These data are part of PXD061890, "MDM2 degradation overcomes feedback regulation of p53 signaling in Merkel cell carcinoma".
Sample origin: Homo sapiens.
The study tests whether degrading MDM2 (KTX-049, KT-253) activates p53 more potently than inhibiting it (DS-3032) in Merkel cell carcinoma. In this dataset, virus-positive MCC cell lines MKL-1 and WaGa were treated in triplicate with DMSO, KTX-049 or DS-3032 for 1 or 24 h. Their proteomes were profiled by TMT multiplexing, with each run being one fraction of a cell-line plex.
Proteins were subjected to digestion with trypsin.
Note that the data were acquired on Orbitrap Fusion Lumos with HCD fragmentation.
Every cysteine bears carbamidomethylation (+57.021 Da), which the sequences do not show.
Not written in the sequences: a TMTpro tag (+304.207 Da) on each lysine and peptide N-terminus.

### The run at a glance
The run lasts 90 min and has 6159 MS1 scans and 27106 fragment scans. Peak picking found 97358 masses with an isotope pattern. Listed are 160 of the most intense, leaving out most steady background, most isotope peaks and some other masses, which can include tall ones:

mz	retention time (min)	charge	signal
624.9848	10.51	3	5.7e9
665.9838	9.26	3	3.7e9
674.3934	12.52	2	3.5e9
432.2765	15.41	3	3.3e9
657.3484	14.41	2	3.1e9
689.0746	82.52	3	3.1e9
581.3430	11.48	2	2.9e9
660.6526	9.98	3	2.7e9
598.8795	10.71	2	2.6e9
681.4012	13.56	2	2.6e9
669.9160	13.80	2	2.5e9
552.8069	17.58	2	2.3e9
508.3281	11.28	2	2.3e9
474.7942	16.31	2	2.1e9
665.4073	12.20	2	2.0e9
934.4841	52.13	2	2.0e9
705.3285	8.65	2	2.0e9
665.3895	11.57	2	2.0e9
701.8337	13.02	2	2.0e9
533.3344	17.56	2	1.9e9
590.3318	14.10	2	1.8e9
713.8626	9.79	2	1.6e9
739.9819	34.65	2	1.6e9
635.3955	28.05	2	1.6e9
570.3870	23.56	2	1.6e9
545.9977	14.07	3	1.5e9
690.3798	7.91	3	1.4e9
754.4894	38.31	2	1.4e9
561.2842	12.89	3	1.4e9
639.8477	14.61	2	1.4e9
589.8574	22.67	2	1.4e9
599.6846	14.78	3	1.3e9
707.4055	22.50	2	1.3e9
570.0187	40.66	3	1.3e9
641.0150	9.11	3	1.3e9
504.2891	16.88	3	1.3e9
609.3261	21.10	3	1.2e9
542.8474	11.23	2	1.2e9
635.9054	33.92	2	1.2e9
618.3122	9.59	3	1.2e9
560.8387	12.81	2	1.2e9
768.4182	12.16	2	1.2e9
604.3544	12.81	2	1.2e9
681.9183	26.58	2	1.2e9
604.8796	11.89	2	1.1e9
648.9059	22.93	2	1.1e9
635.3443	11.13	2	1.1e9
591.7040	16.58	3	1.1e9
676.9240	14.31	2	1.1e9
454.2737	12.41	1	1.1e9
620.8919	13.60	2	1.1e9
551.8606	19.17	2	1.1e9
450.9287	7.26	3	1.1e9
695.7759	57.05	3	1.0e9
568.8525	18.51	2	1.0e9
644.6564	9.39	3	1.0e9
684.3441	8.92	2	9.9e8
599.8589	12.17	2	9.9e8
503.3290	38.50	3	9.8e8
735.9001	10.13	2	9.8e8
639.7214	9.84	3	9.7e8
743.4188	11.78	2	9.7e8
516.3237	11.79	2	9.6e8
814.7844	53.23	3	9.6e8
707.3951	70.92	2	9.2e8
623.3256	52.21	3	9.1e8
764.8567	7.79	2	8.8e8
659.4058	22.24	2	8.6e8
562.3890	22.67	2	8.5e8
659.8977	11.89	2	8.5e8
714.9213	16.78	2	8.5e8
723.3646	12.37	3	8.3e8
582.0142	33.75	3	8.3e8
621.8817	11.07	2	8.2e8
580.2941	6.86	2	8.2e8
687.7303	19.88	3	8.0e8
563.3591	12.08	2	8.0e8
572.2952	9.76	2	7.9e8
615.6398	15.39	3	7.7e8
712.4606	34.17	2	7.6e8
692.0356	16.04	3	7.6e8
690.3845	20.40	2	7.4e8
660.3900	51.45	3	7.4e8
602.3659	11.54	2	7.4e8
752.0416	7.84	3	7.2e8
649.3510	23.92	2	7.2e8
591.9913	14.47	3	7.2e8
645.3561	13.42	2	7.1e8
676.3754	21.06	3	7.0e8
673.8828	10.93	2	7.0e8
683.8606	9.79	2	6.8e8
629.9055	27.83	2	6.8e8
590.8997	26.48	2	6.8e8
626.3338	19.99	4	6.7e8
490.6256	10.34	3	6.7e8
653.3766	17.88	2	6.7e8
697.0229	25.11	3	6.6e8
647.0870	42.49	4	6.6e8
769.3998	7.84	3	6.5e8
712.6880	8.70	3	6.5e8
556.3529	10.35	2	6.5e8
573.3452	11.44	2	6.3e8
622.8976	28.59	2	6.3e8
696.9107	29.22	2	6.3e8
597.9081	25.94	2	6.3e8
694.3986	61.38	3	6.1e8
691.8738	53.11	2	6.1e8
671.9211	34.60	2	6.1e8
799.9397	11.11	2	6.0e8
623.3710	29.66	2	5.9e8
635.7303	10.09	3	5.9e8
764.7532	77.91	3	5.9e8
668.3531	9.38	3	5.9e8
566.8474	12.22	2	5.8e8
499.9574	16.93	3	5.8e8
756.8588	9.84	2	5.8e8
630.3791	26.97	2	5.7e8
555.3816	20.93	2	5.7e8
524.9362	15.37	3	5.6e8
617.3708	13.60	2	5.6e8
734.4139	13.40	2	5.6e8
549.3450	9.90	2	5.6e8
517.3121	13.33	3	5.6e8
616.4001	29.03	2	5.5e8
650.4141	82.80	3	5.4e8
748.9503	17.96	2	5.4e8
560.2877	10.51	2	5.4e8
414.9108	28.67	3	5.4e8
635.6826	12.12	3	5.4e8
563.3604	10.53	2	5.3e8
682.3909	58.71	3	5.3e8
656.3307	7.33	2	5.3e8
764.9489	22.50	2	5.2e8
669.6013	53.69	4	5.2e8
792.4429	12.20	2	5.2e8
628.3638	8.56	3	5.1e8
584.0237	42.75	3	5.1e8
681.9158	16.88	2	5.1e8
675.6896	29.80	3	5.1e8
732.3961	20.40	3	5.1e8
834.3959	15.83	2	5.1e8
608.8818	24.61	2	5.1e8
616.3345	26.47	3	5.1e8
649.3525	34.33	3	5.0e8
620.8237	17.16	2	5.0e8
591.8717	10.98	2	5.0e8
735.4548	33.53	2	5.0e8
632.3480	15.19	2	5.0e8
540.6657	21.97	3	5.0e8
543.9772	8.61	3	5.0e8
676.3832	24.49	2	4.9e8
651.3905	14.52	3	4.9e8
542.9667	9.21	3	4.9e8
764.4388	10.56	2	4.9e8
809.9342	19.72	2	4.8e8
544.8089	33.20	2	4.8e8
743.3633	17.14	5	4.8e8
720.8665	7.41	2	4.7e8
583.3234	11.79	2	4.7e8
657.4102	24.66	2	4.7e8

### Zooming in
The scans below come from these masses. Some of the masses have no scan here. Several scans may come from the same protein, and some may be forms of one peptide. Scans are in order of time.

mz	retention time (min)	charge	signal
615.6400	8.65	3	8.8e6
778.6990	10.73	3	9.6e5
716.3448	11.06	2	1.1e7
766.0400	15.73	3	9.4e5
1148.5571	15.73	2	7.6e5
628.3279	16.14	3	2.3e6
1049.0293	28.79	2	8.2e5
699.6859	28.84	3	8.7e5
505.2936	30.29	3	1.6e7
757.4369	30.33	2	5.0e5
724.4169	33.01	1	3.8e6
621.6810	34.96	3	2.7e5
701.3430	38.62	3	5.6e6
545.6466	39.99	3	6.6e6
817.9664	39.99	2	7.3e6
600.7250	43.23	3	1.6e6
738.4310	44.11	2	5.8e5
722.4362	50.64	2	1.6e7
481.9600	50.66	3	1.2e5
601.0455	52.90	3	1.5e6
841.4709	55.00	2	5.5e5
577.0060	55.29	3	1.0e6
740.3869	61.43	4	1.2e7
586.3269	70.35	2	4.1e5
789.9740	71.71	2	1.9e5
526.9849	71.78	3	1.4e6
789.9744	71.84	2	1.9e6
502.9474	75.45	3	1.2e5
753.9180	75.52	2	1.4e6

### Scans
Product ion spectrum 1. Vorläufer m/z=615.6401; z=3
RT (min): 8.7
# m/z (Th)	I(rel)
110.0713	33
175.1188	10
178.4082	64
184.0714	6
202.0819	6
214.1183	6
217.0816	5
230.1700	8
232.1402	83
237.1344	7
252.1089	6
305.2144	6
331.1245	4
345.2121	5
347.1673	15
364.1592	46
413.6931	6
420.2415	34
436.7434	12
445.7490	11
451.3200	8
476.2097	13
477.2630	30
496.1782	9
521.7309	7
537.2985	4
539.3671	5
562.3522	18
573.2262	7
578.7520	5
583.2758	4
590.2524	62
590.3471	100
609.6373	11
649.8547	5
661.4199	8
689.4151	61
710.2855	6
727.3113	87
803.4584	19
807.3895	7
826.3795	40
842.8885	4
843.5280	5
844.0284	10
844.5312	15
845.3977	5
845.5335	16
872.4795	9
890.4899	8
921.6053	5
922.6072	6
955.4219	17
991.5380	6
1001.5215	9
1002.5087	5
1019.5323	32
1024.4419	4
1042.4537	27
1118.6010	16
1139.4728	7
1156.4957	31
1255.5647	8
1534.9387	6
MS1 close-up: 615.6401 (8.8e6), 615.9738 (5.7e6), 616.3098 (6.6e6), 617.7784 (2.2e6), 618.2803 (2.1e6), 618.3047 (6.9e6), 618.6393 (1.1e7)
Peak identities:
110.0713	imm(H)
175.1188	y1
184.0714	internal NS-H2O
202.0819	internal NS
214.1183	internal VN
217.0816	internal SE
232.1402	y2
237.1344	internal VH
252.1089	internal HN
305.2144	tag ion
331.1245	internal NSE
347.1673	y3
364.1592	y6 2+
413.6931	y7 2+
420.2415	b1
476.2097	y4
477.2630	b2
496.1782	internal HNED
521.7309	y9 2+
562.3522	a3
573.2262	y5-NH3
578.7520	y10 2+
590.2524	y5
590.3471	b3
609.6373	parent-H2O 3+
661.4199	a4
689.4151	b4
710.2855	y6-NH3
727.3113	y6
803.4584	b5
807.3895	b12 2+
826.3795	y7
872.4795	b6-H2O
890.4899	b6
955.4219	y8
991.5380	a7
1001.5215	b7-H2O
1002.5087	b7-NH3
1019.5323	b7
1024.4419	y9-H2O
1042.4537	y9
1118.6010	b8
1139.4728	y10-NH3
1156.4957	y10
1255.5647	y11
Proposed peptide: N[Deamidated]GLVNSEVHNEDGR, confident
From: Transmembrane protein 106B (TMEM106B, Q9NUM4)

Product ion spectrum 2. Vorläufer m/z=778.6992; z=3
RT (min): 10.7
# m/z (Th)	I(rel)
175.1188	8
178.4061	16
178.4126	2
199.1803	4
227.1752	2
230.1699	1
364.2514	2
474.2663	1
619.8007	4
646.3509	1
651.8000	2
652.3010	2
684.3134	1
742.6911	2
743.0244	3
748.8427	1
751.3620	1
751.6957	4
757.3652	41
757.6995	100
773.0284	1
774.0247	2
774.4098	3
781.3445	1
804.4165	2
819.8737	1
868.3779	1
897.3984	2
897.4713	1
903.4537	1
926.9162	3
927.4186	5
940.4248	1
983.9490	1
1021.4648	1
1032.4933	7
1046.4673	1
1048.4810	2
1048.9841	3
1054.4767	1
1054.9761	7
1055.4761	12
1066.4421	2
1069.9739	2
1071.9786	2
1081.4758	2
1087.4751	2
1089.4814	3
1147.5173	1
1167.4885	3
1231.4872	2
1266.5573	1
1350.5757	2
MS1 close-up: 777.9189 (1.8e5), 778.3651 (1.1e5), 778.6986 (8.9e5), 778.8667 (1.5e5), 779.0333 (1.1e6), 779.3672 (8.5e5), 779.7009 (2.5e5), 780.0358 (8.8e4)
Peak identities: nothing assigned
Proposed peptide: not identified

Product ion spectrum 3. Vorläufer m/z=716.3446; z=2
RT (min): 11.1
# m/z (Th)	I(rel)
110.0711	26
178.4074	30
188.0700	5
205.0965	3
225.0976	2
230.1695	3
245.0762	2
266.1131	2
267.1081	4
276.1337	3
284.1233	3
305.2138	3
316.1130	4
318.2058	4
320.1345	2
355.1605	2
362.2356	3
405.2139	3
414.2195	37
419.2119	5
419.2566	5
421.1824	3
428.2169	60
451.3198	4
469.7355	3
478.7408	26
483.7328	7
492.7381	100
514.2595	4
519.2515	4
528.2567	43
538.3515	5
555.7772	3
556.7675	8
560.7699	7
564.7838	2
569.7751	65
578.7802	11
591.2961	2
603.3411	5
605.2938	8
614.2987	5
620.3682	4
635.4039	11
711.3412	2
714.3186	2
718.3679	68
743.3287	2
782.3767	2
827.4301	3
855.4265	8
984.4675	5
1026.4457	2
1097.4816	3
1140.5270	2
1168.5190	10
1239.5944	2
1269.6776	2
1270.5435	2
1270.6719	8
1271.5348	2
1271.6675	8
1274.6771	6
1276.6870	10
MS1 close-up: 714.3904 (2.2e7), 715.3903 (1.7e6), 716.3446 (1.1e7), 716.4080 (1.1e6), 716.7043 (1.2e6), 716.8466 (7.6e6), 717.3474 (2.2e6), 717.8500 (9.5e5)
Peak identities:
110.0711	imm(H)
205.0965	y1
267.1081	internal HE
276.1337	y2
305.2138	tag ion
362.2356	b1
419.2119	b6-H2O 2+
419.2566	b2
428.2169	b6 2+
483.7328	b7-H2O 2+
492.7381	b7 2+
519.2515	b8-H2O 2+
528.2567	b8 2+
569.7751	b9-H2O 2+
578.7802	b9 2+
603.3411	b4
605.2938	b10-H2O 2+
614.2987	b10 2+
714.3186	y6
718.3679	b5
827.4301	a6
855.4265	b6
984.4675	b7
Proposed peptide: GGPSDHEATAW, confident
From: Insulin-like growth factor-binding protein-like 1 (IGFBPL1, Q8WX77)

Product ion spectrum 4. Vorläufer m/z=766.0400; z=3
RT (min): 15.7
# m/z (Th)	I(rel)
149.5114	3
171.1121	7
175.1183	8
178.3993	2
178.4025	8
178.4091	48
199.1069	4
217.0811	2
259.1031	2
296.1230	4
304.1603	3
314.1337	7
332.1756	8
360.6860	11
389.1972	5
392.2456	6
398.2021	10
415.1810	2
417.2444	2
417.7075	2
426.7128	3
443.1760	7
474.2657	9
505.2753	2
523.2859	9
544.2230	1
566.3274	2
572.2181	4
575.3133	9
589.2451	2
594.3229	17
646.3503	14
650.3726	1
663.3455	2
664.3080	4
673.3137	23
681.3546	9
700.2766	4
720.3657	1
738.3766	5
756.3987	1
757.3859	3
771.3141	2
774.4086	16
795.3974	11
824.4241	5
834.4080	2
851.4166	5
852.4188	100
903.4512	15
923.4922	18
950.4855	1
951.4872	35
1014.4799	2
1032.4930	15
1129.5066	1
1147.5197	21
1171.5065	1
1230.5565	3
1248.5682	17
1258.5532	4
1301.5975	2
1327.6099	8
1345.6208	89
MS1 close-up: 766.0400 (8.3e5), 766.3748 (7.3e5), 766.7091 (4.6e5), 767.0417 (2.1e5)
Peak identities:
171.1121	internal GL
175.1183	y1
199.1069	internal PT
217.0811	internal TD
259.1031	internal SGGG
296.1230	internal PTD-H2O
304.1603	y2
314.1337	internal PTD
392.2456	b1
417.2444	y3
443.1760	internal PTDE
474.2657	y4
505.2753	b2-H2O
523.2859	b2
566.3274	a3
572.2181	internal PTDEE
575.3133	y5
594.3229	b3
646.3503	y6
663.3455	b4-H2O
664.3080	y12-H2O 2+
673.3137	y12 2+
681.3546	b4
700.2766	internal PTDEEQ
720.3657	b5-H2O
738.3766	b5
756.3987	y7-H2O
757.3859	y7-NH3
774.4086	y7
795.3974	b6
824.4241	a7
834.4080	b7-H2O
852.4188	b7
903.4512	y8
923.4922	a8
951.4872	b8
1014.4799	y9-H2O
1032.4930	y9
1129.5066	y10-H2O
1147.5197	y10
1230.5565	y11-H2O
1248.5682	y11
1327.6099	y12-H2O
1345.6208	y12
Proposed peptide: SMASGGGVPTDEEQATGLER, confident
From: Cytochrome c oxidase subunit 5B, mitochondrial (COX5B, P10606)

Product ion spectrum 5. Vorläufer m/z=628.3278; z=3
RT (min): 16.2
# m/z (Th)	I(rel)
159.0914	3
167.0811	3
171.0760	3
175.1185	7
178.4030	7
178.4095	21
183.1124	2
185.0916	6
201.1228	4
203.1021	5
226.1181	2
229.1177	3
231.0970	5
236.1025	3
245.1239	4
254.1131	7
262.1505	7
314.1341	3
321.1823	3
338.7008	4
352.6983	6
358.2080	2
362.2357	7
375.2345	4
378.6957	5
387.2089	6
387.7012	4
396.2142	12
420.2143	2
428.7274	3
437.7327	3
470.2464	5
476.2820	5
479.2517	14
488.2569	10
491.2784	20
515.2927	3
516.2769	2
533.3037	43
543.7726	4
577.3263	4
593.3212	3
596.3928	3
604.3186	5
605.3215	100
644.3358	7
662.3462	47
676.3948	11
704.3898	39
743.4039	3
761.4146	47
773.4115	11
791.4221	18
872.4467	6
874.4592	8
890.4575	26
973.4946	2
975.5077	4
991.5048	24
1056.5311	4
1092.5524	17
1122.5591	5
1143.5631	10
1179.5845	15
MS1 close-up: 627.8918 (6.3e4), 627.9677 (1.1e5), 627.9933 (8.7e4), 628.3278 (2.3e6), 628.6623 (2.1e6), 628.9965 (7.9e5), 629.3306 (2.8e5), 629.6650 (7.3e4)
Peak identities:
175.1185	y1
183.1124	internal LS-H2O
185.0916	internal TT-H2O
201.1228	internal LS
203.1021	internal TT
229.1177	internal EV
231.0970	internal TE
245.1239	y2-NH3
262.1505	y2
358.2080	y3-NH3
362.2357	b1
375.2345	y3
476.2820	y4
491.2784	b2
515.2927	y5-H2O
516.2769	y5-NH3
533.3037	y5
577.3263	a3
605.3215	b3
644.3358	y6-H2O
662.3462	y6
676.3948	a4
704.3898	b4
743.4039	y7-H2O
761.4146	y7
773.4115	b5-H2O
791.4221	b5
872.4467	y8-H2O
874.4592	b6-H2O
890.4575	y8
973.4946	y9-H2O
975.5077	b7-H2O
991.5048	y9
1092.5524	y10
1122.5591	b8
1179.5845	y11
Proposed peptide: GENVSTTEVEGTLSR, confident
From: Long-chain fatty acid transport protein 4 (SLC27A4, Q6P1M0)

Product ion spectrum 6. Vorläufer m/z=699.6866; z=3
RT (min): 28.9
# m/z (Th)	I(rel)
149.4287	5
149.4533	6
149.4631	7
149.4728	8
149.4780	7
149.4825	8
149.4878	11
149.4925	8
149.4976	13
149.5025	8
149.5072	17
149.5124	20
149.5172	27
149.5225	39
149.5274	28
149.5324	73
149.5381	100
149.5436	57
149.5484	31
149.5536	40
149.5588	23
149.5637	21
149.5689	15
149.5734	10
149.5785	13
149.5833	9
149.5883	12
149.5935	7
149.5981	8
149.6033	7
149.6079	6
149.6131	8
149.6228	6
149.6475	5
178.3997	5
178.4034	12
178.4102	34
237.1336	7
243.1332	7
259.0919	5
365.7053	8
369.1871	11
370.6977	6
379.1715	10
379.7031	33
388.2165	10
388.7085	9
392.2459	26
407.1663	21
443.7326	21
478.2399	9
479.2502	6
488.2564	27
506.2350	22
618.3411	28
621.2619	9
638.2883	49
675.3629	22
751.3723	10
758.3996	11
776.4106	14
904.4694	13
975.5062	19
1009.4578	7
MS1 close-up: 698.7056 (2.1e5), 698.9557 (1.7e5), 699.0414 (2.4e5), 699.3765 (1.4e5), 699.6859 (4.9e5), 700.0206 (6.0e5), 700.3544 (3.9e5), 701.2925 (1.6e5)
Peak identities:
369.1871	y3
392.2459	b1
618.3411	b3
621.2619	y6-NH3
638.2883	y6
675.3629	b4
751.3723	y7
758.3996	b5-H2O
776.4106	b5
904.4694	b6
975.5062	b7
1009.4578	y9
Proposed peptide: SPEGTQALEELPGDHVN, confident
From: Insulin-like growth factor-binding protein-like 1 (IGFBPL1, Q8WX77)

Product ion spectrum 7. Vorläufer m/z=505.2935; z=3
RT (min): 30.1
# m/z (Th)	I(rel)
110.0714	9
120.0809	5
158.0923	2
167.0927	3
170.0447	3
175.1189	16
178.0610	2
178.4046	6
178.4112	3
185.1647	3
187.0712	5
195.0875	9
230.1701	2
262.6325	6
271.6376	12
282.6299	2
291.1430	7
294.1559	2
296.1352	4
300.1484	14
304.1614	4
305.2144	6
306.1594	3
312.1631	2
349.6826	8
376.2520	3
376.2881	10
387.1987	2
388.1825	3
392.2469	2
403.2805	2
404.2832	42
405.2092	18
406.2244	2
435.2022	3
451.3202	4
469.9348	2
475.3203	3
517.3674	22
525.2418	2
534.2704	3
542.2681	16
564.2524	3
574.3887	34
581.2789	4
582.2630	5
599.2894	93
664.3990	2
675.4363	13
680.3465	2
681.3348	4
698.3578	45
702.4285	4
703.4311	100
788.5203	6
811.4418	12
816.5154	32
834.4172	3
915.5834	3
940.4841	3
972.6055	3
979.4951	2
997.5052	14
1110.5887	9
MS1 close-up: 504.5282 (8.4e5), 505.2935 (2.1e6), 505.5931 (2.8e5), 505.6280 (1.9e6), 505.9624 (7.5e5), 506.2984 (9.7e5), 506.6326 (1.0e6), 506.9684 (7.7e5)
Peak identities:
110.0714	imm(H)
158.0923	y1-NH3
167.0927	internal GH-CO
175.1189	y1
187.0712	internal GE
195.0875	internal GH
262.6325	y4-H2O 2+
271.6376	y4 2+
291.1430	y5-H2O 2+
294.1559	internal VGH
296.1352	internal GHT
300.1484	y5 2+
304.1614	y2
305.2144	tag ion
349.6826	y6 2+
376.2881	a1
387.1987	y3-H2O
388.1825	y3-NH3
404.2832	b1
405.2092	y3
406.2244	y7 2+
517.3674	b2
525.2418	y4-NH3
542.2681	y4
574.3887	b3
581.2789	y5-H2O
582.2630	y5-NH3
599.2894	y5
675.4363	a4
680.3465	y6-H2O
681.3348	y6-NH3
698.3578	y6
703.4311	b4
788.5203	a5
811.4418	y7
816.5154	b5
915.5834	b6
940.4841	y8
972.6055	b7
979.4951	y9-H2O
997.5052	y9
1110.5887	y10
Proposed peptide: VIGELVGHTER, confident
From: Gem-associated protein 5 (GEMIN5, Q8TEQ6)

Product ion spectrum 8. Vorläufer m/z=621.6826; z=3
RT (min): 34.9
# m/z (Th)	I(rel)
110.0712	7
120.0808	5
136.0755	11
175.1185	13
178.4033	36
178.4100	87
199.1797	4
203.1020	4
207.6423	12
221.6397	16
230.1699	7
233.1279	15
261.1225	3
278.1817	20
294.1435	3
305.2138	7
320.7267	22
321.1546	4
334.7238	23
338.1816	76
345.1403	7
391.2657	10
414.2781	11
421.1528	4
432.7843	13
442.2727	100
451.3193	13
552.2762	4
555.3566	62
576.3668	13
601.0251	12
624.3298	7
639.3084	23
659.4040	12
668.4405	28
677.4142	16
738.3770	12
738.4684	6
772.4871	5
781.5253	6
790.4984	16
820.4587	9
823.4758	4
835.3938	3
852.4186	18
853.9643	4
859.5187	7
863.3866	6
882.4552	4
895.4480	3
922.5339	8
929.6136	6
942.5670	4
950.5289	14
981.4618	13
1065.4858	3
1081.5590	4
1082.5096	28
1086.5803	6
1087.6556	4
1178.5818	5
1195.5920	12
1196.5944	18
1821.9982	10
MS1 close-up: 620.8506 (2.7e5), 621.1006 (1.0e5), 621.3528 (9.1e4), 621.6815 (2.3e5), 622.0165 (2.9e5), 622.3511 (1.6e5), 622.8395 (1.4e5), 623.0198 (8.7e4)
Peak identities:
110.0712	imm(H)
136.0755	imm(Y)
175.1185	y1
221.6397	b1 2+
278.1817	b2 2+
305.2138	tag ion
321.1546	y2-NH3
334.7238	b3 2+
338.1816	y2
345.1403	internal TEN
391.2657	b4 2+
414.2781	a1
432.7843	b5-H2O 2+
442.2727	b1
552.2762	y4
555.3566	b2
639.3084	y5
668.4405	b3
738.3770	y6
781.5253	b4
835.3938	y7-NH3
852.4186	y7
981.4618	y8
1065.4858	y9-NH3
1082.5096	y9
1195.5920	y10
Proposed peptide: HLILTENVSVDYR, confident
From: 3'-5' RNA helicase YTHDC2 (YTHDC2, Q9H6S0)

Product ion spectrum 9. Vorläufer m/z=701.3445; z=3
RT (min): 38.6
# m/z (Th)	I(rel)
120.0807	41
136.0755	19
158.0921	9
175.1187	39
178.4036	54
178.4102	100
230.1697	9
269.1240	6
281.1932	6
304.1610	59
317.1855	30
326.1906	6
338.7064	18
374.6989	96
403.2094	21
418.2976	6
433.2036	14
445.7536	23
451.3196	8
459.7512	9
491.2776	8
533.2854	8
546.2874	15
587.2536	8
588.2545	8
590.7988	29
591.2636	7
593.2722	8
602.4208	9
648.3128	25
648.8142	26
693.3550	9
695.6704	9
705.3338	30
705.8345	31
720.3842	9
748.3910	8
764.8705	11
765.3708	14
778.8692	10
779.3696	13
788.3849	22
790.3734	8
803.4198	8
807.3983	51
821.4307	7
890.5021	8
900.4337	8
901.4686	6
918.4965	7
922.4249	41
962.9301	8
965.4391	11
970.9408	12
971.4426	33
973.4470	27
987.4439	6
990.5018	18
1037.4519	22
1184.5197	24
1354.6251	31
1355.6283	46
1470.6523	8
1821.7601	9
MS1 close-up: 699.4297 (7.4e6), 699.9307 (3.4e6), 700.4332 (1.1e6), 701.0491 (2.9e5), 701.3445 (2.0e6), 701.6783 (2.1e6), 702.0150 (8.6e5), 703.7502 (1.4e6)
Peak identities:
120.0807	imm(F)
158.0921	y1-NH3
175.1187	y1
304.1610	y2
317.1855	b3 2+
374.6989	b4 2+
403.2094	b5 2+
433.2036	y3
459.7512	b6 2+
533.2854	b7 2+
546.2874	y4
590.7988	b8 2+
648.3128	b9 2+
648.8142	b9 2+ isotope
693.3550	y5
695.6704	parent-NH3 3+
705.3338	b10 2+
705.8345	b10 2+ isotope
748.3910	b4
778.8692	b11 2+
779.3696	b11 2+ isotope
788.3849	b5-NH3
790.3734	y6-NH3
807.3983	y6
890.5021	a6
901.4686	b6-NH3
918.4965	b6
922.4249	y7
1037.4519	y8
1184.5197	y9
1354.6251	y11
1355.6283	y11 isotope
Proposed peptide: RGDDGIFDDNFIEER, confident
From: Sorting nexin-3 (SNX3, O60493)

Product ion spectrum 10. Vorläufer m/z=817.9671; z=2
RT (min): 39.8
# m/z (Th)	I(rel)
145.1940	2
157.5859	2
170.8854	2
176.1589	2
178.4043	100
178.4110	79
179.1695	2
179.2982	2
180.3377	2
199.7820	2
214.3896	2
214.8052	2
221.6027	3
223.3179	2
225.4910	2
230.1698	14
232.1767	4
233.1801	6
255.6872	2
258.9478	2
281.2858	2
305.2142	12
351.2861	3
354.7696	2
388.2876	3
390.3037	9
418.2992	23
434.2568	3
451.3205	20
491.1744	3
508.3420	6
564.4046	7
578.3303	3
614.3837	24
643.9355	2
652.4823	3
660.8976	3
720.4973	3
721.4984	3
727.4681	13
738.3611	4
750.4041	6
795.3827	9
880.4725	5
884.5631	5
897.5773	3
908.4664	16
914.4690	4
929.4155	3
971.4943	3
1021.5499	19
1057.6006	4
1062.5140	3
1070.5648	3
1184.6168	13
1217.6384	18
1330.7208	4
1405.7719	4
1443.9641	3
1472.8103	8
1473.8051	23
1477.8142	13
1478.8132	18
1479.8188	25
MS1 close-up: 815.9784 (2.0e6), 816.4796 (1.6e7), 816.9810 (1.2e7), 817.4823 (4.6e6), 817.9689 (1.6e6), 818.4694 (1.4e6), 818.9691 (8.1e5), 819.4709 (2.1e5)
Peak identities:
305.2142	tag ion
390.3037	a1
418.2992	b1
451.3205	y1
491.1744	internal CCGI
578.3303	b2
614.3837	y2
727.4681	y3
738.3611	b3
795.3827	b4
880.4725	a5
897.5773	y5
908.4664	b5
1021.5499	b6
1057.6006	y6
1184.6168	b7
1217.6384	y7
Proposed peptide: ICCGIIYK, confident
From: SIN3-HDAC complex-associated factor (SINHCAF, Q9NP50)

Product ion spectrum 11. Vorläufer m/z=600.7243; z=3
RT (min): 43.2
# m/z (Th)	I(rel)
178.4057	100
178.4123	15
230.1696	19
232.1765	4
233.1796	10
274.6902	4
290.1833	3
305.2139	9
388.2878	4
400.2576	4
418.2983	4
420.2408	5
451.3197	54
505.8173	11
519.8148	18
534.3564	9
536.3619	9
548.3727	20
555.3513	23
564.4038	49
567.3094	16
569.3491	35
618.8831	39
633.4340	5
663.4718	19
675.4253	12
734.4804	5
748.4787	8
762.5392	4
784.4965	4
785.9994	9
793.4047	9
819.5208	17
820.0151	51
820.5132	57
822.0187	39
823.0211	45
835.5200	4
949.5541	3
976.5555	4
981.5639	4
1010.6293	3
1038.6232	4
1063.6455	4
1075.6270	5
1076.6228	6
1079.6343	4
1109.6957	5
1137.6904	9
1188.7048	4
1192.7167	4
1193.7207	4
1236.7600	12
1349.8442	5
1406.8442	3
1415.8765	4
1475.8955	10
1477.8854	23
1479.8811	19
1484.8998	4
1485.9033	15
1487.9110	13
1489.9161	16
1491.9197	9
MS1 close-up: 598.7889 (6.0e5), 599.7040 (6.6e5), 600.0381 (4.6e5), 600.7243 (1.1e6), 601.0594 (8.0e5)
Peak identities: nothing assigned
Proposed peptide: no confident match

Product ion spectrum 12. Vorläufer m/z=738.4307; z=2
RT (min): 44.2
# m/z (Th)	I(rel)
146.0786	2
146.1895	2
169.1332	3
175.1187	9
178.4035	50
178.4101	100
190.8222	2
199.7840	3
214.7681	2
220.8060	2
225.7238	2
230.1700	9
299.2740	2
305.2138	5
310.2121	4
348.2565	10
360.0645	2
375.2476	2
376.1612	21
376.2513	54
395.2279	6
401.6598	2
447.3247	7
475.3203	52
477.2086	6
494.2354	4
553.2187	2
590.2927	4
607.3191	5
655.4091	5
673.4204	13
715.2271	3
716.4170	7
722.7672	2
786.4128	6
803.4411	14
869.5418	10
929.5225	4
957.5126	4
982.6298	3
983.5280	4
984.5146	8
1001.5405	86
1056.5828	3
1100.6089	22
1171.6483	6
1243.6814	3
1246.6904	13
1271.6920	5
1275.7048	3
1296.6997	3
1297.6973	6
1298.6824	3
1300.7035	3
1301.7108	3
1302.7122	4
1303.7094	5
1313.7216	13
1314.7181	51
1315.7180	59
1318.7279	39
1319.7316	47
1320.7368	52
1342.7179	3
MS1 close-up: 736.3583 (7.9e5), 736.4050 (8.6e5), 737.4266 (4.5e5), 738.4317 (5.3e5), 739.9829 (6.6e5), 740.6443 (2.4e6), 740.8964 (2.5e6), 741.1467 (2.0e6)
Peak identities:
175.1187	y1
305.2138	tag ion
310.2121	internal PVI
348.2565	a1
376.1612	y2-NH3
376.2513	b1
395.2279	internal VPTP
447.3247	a2
475.3203	b2
477.2086	y3-NH3
494.2354	y3
590.2927	y4-NH3
607.3191	y4
655.4091	b4-H2O
673.4204	b4
786.4128	y6-NH3
803.4411	y6
869.5418	b6
982.6298	b7
983.5280	y8-H2O
984.5146	y8-NH3
1001.5405	y8
1100.6089	y9
Proposed peptide: AVPTPVITW[Dioxidation]R, fairly confident
From: Insulin-like growth factor-binding protein-like 1 (IGFBPL1, Q8WX77)

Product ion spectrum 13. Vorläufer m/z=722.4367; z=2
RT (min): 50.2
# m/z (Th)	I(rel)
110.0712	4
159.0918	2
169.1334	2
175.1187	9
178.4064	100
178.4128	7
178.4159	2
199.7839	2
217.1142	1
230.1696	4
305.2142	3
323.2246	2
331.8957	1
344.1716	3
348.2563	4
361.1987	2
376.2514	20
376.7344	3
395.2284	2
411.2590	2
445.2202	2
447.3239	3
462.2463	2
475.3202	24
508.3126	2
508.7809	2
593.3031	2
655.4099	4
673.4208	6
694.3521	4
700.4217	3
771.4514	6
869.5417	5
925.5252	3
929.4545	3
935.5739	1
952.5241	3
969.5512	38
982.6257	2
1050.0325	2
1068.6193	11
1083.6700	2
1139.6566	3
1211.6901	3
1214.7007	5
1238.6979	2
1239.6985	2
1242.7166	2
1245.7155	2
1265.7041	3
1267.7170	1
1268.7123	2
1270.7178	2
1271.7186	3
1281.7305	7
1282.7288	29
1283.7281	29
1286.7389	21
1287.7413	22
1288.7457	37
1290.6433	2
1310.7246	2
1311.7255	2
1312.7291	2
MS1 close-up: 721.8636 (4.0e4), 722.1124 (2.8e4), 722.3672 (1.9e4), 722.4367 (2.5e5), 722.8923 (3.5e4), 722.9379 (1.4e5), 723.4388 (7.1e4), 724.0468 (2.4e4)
Against scan 12, this peptide measures about 31.99 Da lighter. Recurring here: scan 12's b1, b2, b4, b6, b7 and y1. Shifted by that mass: scan 12's y3 to 462.2463, y6 to 771.4514, y8 to 969.5512, y9 to 1068.6193.
Peak identities:
159.0918	imm(W)
175.1187	y1
305.2142	tag ion
344.1716	y2-NH3
348.2563	a1
361.1987	y2
376.2514	b1
395.2284	internal VPTP
411.2590	internal TPVI
445.2202	y3-NH3
447.3239	a2
462.2463	y3
475.3202	b2
508.3126	internal PTPVI
655.4099	b4-H2O
673.4208	b4
771.4514	y6
869.5417	b6
952.5241	y8-NH3
969.5512	y8
982.6257	b7
1068.6193	y9
1083.6700	b8
Proposed peptide: AVPTPVITWR, confident
From: Insulin-like growth factor-binding protein-like 1 (IGFBPL1, Q8WX77)

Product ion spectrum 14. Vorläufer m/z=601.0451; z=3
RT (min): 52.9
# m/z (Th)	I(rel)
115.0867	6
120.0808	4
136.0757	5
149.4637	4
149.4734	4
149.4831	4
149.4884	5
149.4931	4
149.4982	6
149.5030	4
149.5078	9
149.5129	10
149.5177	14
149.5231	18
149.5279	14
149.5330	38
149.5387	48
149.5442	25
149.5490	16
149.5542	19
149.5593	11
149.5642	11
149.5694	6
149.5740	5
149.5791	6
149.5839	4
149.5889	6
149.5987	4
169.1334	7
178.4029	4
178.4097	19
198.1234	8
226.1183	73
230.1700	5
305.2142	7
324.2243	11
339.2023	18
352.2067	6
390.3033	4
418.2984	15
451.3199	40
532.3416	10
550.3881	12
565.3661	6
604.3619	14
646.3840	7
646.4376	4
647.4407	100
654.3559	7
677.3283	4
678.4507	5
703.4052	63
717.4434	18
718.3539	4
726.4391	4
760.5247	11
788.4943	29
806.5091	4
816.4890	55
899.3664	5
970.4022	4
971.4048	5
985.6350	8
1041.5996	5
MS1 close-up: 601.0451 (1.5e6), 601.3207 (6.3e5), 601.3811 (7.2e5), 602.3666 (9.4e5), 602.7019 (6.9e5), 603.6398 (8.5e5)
Peak identities:
305.2142	tag ion
324.2243	y3 2+
339.2023	internal IPQ
390.3033	a1
418.2984	b1
451.3199	y1
532.3416	b2
550.3881	y2
646.3840	b3
647.4407	y3
703.4052	b4
760.5247	y4
788.4943	a5
816.4890	b5
985.6350	y6
1041.5996	b7
Proposed peptide: LNNGIPQIPVK, confident
From: 3'-5' RNA helicase YTHDC2 (YTHDC2, Q9H6S0)

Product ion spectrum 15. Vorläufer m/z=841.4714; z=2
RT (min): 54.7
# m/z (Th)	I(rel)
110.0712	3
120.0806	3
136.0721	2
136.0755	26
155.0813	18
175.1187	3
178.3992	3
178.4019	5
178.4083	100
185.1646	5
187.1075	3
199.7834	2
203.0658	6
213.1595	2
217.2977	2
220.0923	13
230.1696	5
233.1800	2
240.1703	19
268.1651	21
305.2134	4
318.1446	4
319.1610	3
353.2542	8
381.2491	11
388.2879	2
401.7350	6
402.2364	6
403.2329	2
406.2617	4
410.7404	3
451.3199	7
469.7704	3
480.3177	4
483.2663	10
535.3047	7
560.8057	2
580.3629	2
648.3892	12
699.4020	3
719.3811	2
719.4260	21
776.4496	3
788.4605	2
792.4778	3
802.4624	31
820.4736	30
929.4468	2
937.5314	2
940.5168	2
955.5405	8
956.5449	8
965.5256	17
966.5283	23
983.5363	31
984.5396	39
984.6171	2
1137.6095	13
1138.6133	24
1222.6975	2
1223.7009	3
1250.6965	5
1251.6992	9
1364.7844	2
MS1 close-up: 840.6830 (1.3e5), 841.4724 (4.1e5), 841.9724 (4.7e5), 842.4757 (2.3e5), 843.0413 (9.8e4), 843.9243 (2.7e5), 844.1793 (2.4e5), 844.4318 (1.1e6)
Peak identities:
136.0755	imm(Y)
203.0658	y2-NH3
220.0923	y2
268.1651	internal PGI
305.2134	tag ion
318.1446	internal YPG
319.1610	y3
381.2491	internal PGII
406.2617	b1
480.3177	internal PGIIV
535.3047	b2
648.3892	b3
699.4020	y7
719.4260	b4
792.4778	a5
802.4624	b5-H2O
820.4736	b5
955.5405	a6
956.5449	a6 isotope
965.5256	b6-H2O
983.5363	b6
1137.6095	b8
1222.6975	a9
1250.6965	b9
Proposed peptide: TELATYPGIIVSN, confident
From: Dehydrogenase/reductase SDR family member 7 (DHRS7, Q9Y394)

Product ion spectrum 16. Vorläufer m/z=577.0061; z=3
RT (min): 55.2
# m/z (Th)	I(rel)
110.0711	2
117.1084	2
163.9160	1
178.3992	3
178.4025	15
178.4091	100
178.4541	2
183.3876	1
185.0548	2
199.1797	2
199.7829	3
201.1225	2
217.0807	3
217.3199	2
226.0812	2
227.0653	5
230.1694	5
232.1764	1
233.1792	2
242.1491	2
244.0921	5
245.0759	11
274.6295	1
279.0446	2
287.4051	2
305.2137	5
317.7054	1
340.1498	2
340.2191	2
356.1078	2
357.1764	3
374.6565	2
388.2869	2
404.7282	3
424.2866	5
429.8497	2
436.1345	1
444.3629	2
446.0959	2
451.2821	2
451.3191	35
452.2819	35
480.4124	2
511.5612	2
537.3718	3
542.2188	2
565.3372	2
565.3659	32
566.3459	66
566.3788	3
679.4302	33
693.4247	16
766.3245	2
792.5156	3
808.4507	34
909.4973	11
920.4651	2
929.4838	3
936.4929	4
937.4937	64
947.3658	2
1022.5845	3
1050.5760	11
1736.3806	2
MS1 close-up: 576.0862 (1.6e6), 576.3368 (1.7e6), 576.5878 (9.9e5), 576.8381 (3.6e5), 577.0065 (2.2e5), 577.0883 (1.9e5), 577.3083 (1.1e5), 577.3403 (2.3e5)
Peak identities:
217.0807	internal DE-CO
227.0653	internal DE-H2O
242.1491	internal LQ
244.0921	internal QD
245.0759	internal DE
305.2137	tag ion
340.2191	y3 2+
357.1764	internal LQD
424.2866	a1
451.3191	y1
452.2819	b1
537.3718	a2
565.3659	b2
566.3459	y2
679.4302	y3
693.4247	b3
792.5156	y4
808.4507	b4
909.4973	a5
920.4651	b5-NH3
937.4937	b5
1022.5845	a6
1050.5760	b6
Proposed peptide: FLQDEIIDK, confident
From: Sorting nexin-3 (SNX3, O60493)

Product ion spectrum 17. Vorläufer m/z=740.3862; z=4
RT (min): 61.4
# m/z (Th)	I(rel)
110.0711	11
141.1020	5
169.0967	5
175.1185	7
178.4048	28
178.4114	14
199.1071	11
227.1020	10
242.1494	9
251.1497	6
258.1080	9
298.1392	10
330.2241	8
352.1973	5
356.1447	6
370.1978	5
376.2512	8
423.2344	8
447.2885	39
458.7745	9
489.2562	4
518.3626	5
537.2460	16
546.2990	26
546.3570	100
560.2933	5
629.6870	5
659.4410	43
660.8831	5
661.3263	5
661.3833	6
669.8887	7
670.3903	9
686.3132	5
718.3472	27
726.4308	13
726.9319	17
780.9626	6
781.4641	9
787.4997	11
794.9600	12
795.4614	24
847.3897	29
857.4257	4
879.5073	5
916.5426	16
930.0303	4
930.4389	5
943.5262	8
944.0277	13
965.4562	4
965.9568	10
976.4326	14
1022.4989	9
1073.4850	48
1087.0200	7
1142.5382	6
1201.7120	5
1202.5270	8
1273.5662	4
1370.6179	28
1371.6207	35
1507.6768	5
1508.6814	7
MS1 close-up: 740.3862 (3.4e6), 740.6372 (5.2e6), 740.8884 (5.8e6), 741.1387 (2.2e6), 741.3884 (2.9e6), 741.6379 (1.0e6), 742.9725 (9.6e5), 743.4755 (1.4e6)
Peak identities:
110.0711	imm(H)
141.1020	internal PA-CO
169.0967	internal PA
175.1185	y1
199.1071	internal EP-CO
227.1020	internal EP
242.1494	internal LQ
251.1497	internal HL
258.1080	internal QE
298.1392	internal PAE
352.1973	internal THL
356.1447	internal EPE
376.2512	b1
423.2344	internal LATH
447.2885	b2
489.2562	internal THLH
518.3626	a3
537.2460	y10 2+
546.2990	y5
546.3570	b3
659.4410	b4
660.8831	b10-H2O 2+
661.3263	y6
661.3833	b10-H2O 2+ isotope
669.8887	b10 2+
670.3903	b10 2+ isotope
718.3472	y7
726.4308	b11 2+
726.9319	b11 2+ isotope
787.4997	b5
794.9600	b12 2+
847.3897	y8
916.5426	b6
943.5262	b15 2+
944.0277	b15 2+ isotope
965.4562	y18 2+
965.9568	y18 2+ isotope
976.4326	y9
1073.4850	y10
1201.7120	b9
1202.5270	y11
1273.5662	y12
1370.6179	y13
1371.6207	y13 isotope
1507.6768	y14
1508.6814	y14 isotope
Proposed peptide: AAVLQELATHLHPAEPEEGDSNVAR, confident
From: Protein LRATD2 (LRATD2, Q96KN1)

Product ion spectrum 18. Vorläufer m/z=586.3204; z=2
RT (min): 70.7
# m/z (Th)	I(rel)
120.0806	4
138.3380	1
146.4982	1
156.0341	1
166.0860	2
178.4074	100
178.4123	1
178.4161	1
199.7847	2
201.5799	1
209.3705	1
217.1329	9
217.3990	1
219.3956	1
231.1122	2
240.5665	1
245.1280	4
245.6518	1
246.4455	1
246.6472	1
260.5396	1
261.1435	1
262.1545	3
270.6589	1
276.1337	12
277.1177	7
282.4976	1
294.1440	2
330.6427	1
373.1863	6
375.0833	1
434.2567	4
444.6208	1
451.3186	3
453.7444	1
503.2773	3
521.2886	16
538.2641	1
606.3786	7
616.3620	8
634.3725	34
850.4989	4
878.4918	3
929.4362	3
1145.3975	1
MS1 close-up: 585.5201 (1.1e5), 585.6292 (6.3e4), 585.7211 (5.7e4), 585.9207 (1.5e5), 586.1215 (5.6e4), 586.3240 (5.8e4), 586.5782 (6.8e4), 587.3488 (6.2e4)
Peak identities:
120.0806	imm(F)
166.0860	y1
276.1337	y2-H2O
277.1177	y2-NH3
294.1440	y2
373.1863	internal PFQ
434.2567	b1
503.2773	b2-H2O
521.2886	b2
538.2641	y4
606.3786	a3
616.3620	b3-H2O
634.3725	b3
850.4989	a5
878.4918	b5
Proposed peptide: ESLPFQF, confident
From: 3'-5' RNA helicase YTHDC2 (YTHDC2, Q9H6S0)

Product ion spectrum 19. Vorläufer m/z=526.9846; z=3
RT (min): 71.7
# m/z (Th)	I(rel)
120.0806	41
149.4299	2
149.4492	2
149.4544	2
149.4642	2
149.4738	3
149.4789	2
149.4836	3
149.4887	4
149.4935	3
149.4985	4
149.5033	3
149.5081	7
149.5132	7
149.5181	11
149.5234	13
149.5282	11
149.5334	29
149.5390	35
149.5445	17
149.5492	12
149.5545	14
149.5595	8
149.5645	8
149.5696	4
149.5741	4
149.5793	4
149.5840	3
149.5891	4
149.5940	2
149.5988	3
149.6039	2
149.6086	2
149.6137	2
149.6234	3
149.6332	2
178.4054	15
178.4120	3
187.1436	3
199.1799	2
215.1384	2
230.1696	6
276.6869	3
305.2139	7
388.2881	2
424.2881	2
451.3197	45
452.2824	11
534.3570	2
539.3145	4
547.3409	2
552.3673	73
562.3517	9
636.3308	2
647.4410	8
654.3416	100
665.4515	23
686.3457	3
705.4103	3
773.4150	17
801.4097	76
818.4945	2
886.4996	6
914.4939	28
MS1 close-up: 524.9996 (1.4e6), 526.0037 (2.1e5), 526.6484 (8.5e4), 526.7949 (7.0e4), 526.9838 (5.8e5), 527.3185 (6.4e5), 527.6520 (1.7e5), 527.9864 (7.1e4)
Peak identities:
120.0806	imm(F)
187.1436	internal LT-CO
215.1384	internal LT
276.6869	y2 2+
305.2139	tag ion
424.2881	a1
451.3197	y1
452.2824	b1
534.3570	y2-H2O
539.3145	b2
552.3673	y2
636.3308	b3-H2O
647.4410	y3-H2O
654.3416	b3
665.4515	y3
773.4150	a4
801.4097	b4
886.4996	a5
914.4939	b5
Proposed peptide: FSDFLLTK, confident
From: 3'-5' RNA helicase YTHDC2 (YTHDC2, Q9H6S0)

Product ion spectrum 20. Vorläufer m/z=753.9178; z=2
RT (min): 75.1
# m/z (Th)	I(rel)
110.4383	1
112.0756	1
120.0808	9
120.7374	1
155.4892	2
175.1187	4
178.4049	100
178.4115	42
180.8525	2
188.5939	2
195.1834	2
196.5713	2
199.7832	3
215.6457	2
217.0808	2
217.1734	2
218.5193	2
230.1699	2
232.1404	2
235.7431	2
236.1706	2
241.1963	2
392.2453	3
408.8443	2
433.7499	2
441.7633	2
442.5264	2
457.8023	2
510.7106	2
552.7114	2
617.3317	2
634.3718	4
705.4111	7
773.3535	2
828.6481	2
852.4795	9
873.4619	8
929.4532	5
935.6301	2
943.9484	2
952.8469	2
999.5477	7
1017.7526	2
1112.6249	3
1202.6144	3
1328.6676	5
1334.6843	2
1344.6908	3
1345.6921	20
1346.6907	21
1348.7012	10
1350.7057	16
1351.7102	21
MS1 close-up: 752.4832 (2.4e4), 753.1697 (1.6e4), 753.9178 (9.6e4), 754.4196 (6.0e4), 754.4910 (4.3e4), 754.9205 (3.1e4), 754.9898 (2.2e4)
Peak identities:
120.0808	imm(F)
175.1187	y1
232.1404	y2
392.2453	b1
634.3718	b3
705.4111	b4
852.4795	b5
873.4619	y7
999.5477	b6
1112.6249	b7
Proposed peptide: SLEAFFLYGR, confident
From: Gem-associated protein 5 (GEMIN5, Q8TEQ6)

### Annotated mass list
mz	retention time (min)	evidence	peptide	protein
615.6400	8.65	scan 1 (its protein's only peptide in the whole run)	N[Deamidated]GLVNSEVHNEDGR	TMEM106B (rests on one peptide)
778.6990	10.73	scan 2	not assigned	-
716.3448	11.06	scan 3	GGPSDHEATAW	IGFBPL1
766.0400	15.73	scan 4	SMASGGGVPTDEEQATGLER	COX5B
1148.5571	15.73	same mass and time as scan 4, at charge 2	SMASGGGVPTDEEQATGLER	COX5B
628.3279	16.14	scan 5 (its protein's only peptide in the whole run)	GENVSTTEVEGTLSR	SLC27A4 (rests on one peptide)
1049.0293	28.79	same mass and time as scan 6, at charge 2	SPEGTQALEELPGDHVN	IGFBPL1
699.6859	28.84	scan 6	SPEGTQALEELPGDHVN	IGFBPL1
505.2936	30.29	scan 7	VIGELVGHTER	GEMIN5
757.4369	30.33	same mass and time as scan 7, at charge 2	VIGELVGHTER	GEMIN5
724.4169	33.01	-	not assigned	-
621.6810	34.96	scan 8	HLILTENVSVDYR	YTHDC2
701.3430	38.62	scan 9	RGDDGIFDDNFIEER	SNX3
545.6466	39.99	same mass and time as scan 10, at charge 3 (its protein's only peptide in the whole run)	ICCGIIYK	SINHCAF (rests on one peptide)
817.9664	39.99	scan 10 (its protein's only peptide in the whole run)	ICCGIIYK	SINHCAF (rests on one peptide)
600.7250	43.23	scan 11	not assigned	-
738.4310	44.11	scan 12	AVPTPVITW[Dioxidation]R	IGFBPL1
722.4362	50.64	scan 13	AVPTPVITWR	IGFBPL1
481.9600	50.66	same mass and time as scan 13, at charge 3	AVPTPVITWR	IGFBPL1
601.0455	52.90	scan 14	LNNGIPQIPVK	YTHDC2
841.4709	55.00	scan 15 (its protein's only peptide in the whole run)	TELATYPGIIVSN	DHRS7 (rests on one peptide)
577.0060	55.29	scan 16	FLQDEIIDK	SNX3
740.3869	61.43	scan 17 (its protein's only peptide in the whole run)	AAVLQELATHLHPAEPEEGDSNVAR	LRATD2 (rests on one peptide)
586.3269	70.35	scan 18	ESLPFQF	YTHDC2
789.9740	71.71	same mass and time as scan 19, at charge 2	FSDFLLTK	YTHDC2
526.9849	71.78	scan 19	FSDFLLTK	YTHDC2
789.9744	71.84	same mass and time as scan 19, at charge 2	FSDFLLTK	YTHDC2
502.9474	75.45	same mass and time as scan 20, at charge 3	SLEAFFLYGR	GEMIN5
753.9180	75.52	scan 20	SLEAFFLYGR	GEMIN5

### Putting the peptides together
- Scans 3, 6, 12 and 13: 3 peptides of Insulin-like growth factor-binding protein-like 1 (IGFBPL1, Q8WX77). These scans cover residues 180-189, 194-210 and 217-227 of its 278 residues.
- Scans 7 and 20: 2 peptides of Gem-associated protein 5 (GEMIN5, Q8TEQ6). These scans cover residues 56-66 and 1275-1284 of its 1508 residues.
- Scans 8, 14, 18 and 19: 4 peptides of 3'-5' RNA helicase YTHDC2 (YTHDC2, Q9H6S0). These scans cover residues 170-180, 324-331, 490-502 and 1377-1383 of its 1430 residues.
- Scans 9 and 16: 2 peptides of Sorting nexin-3 (SNX3, O60493). These scans cover residues 104-118 and 144-152 of its 162 residues.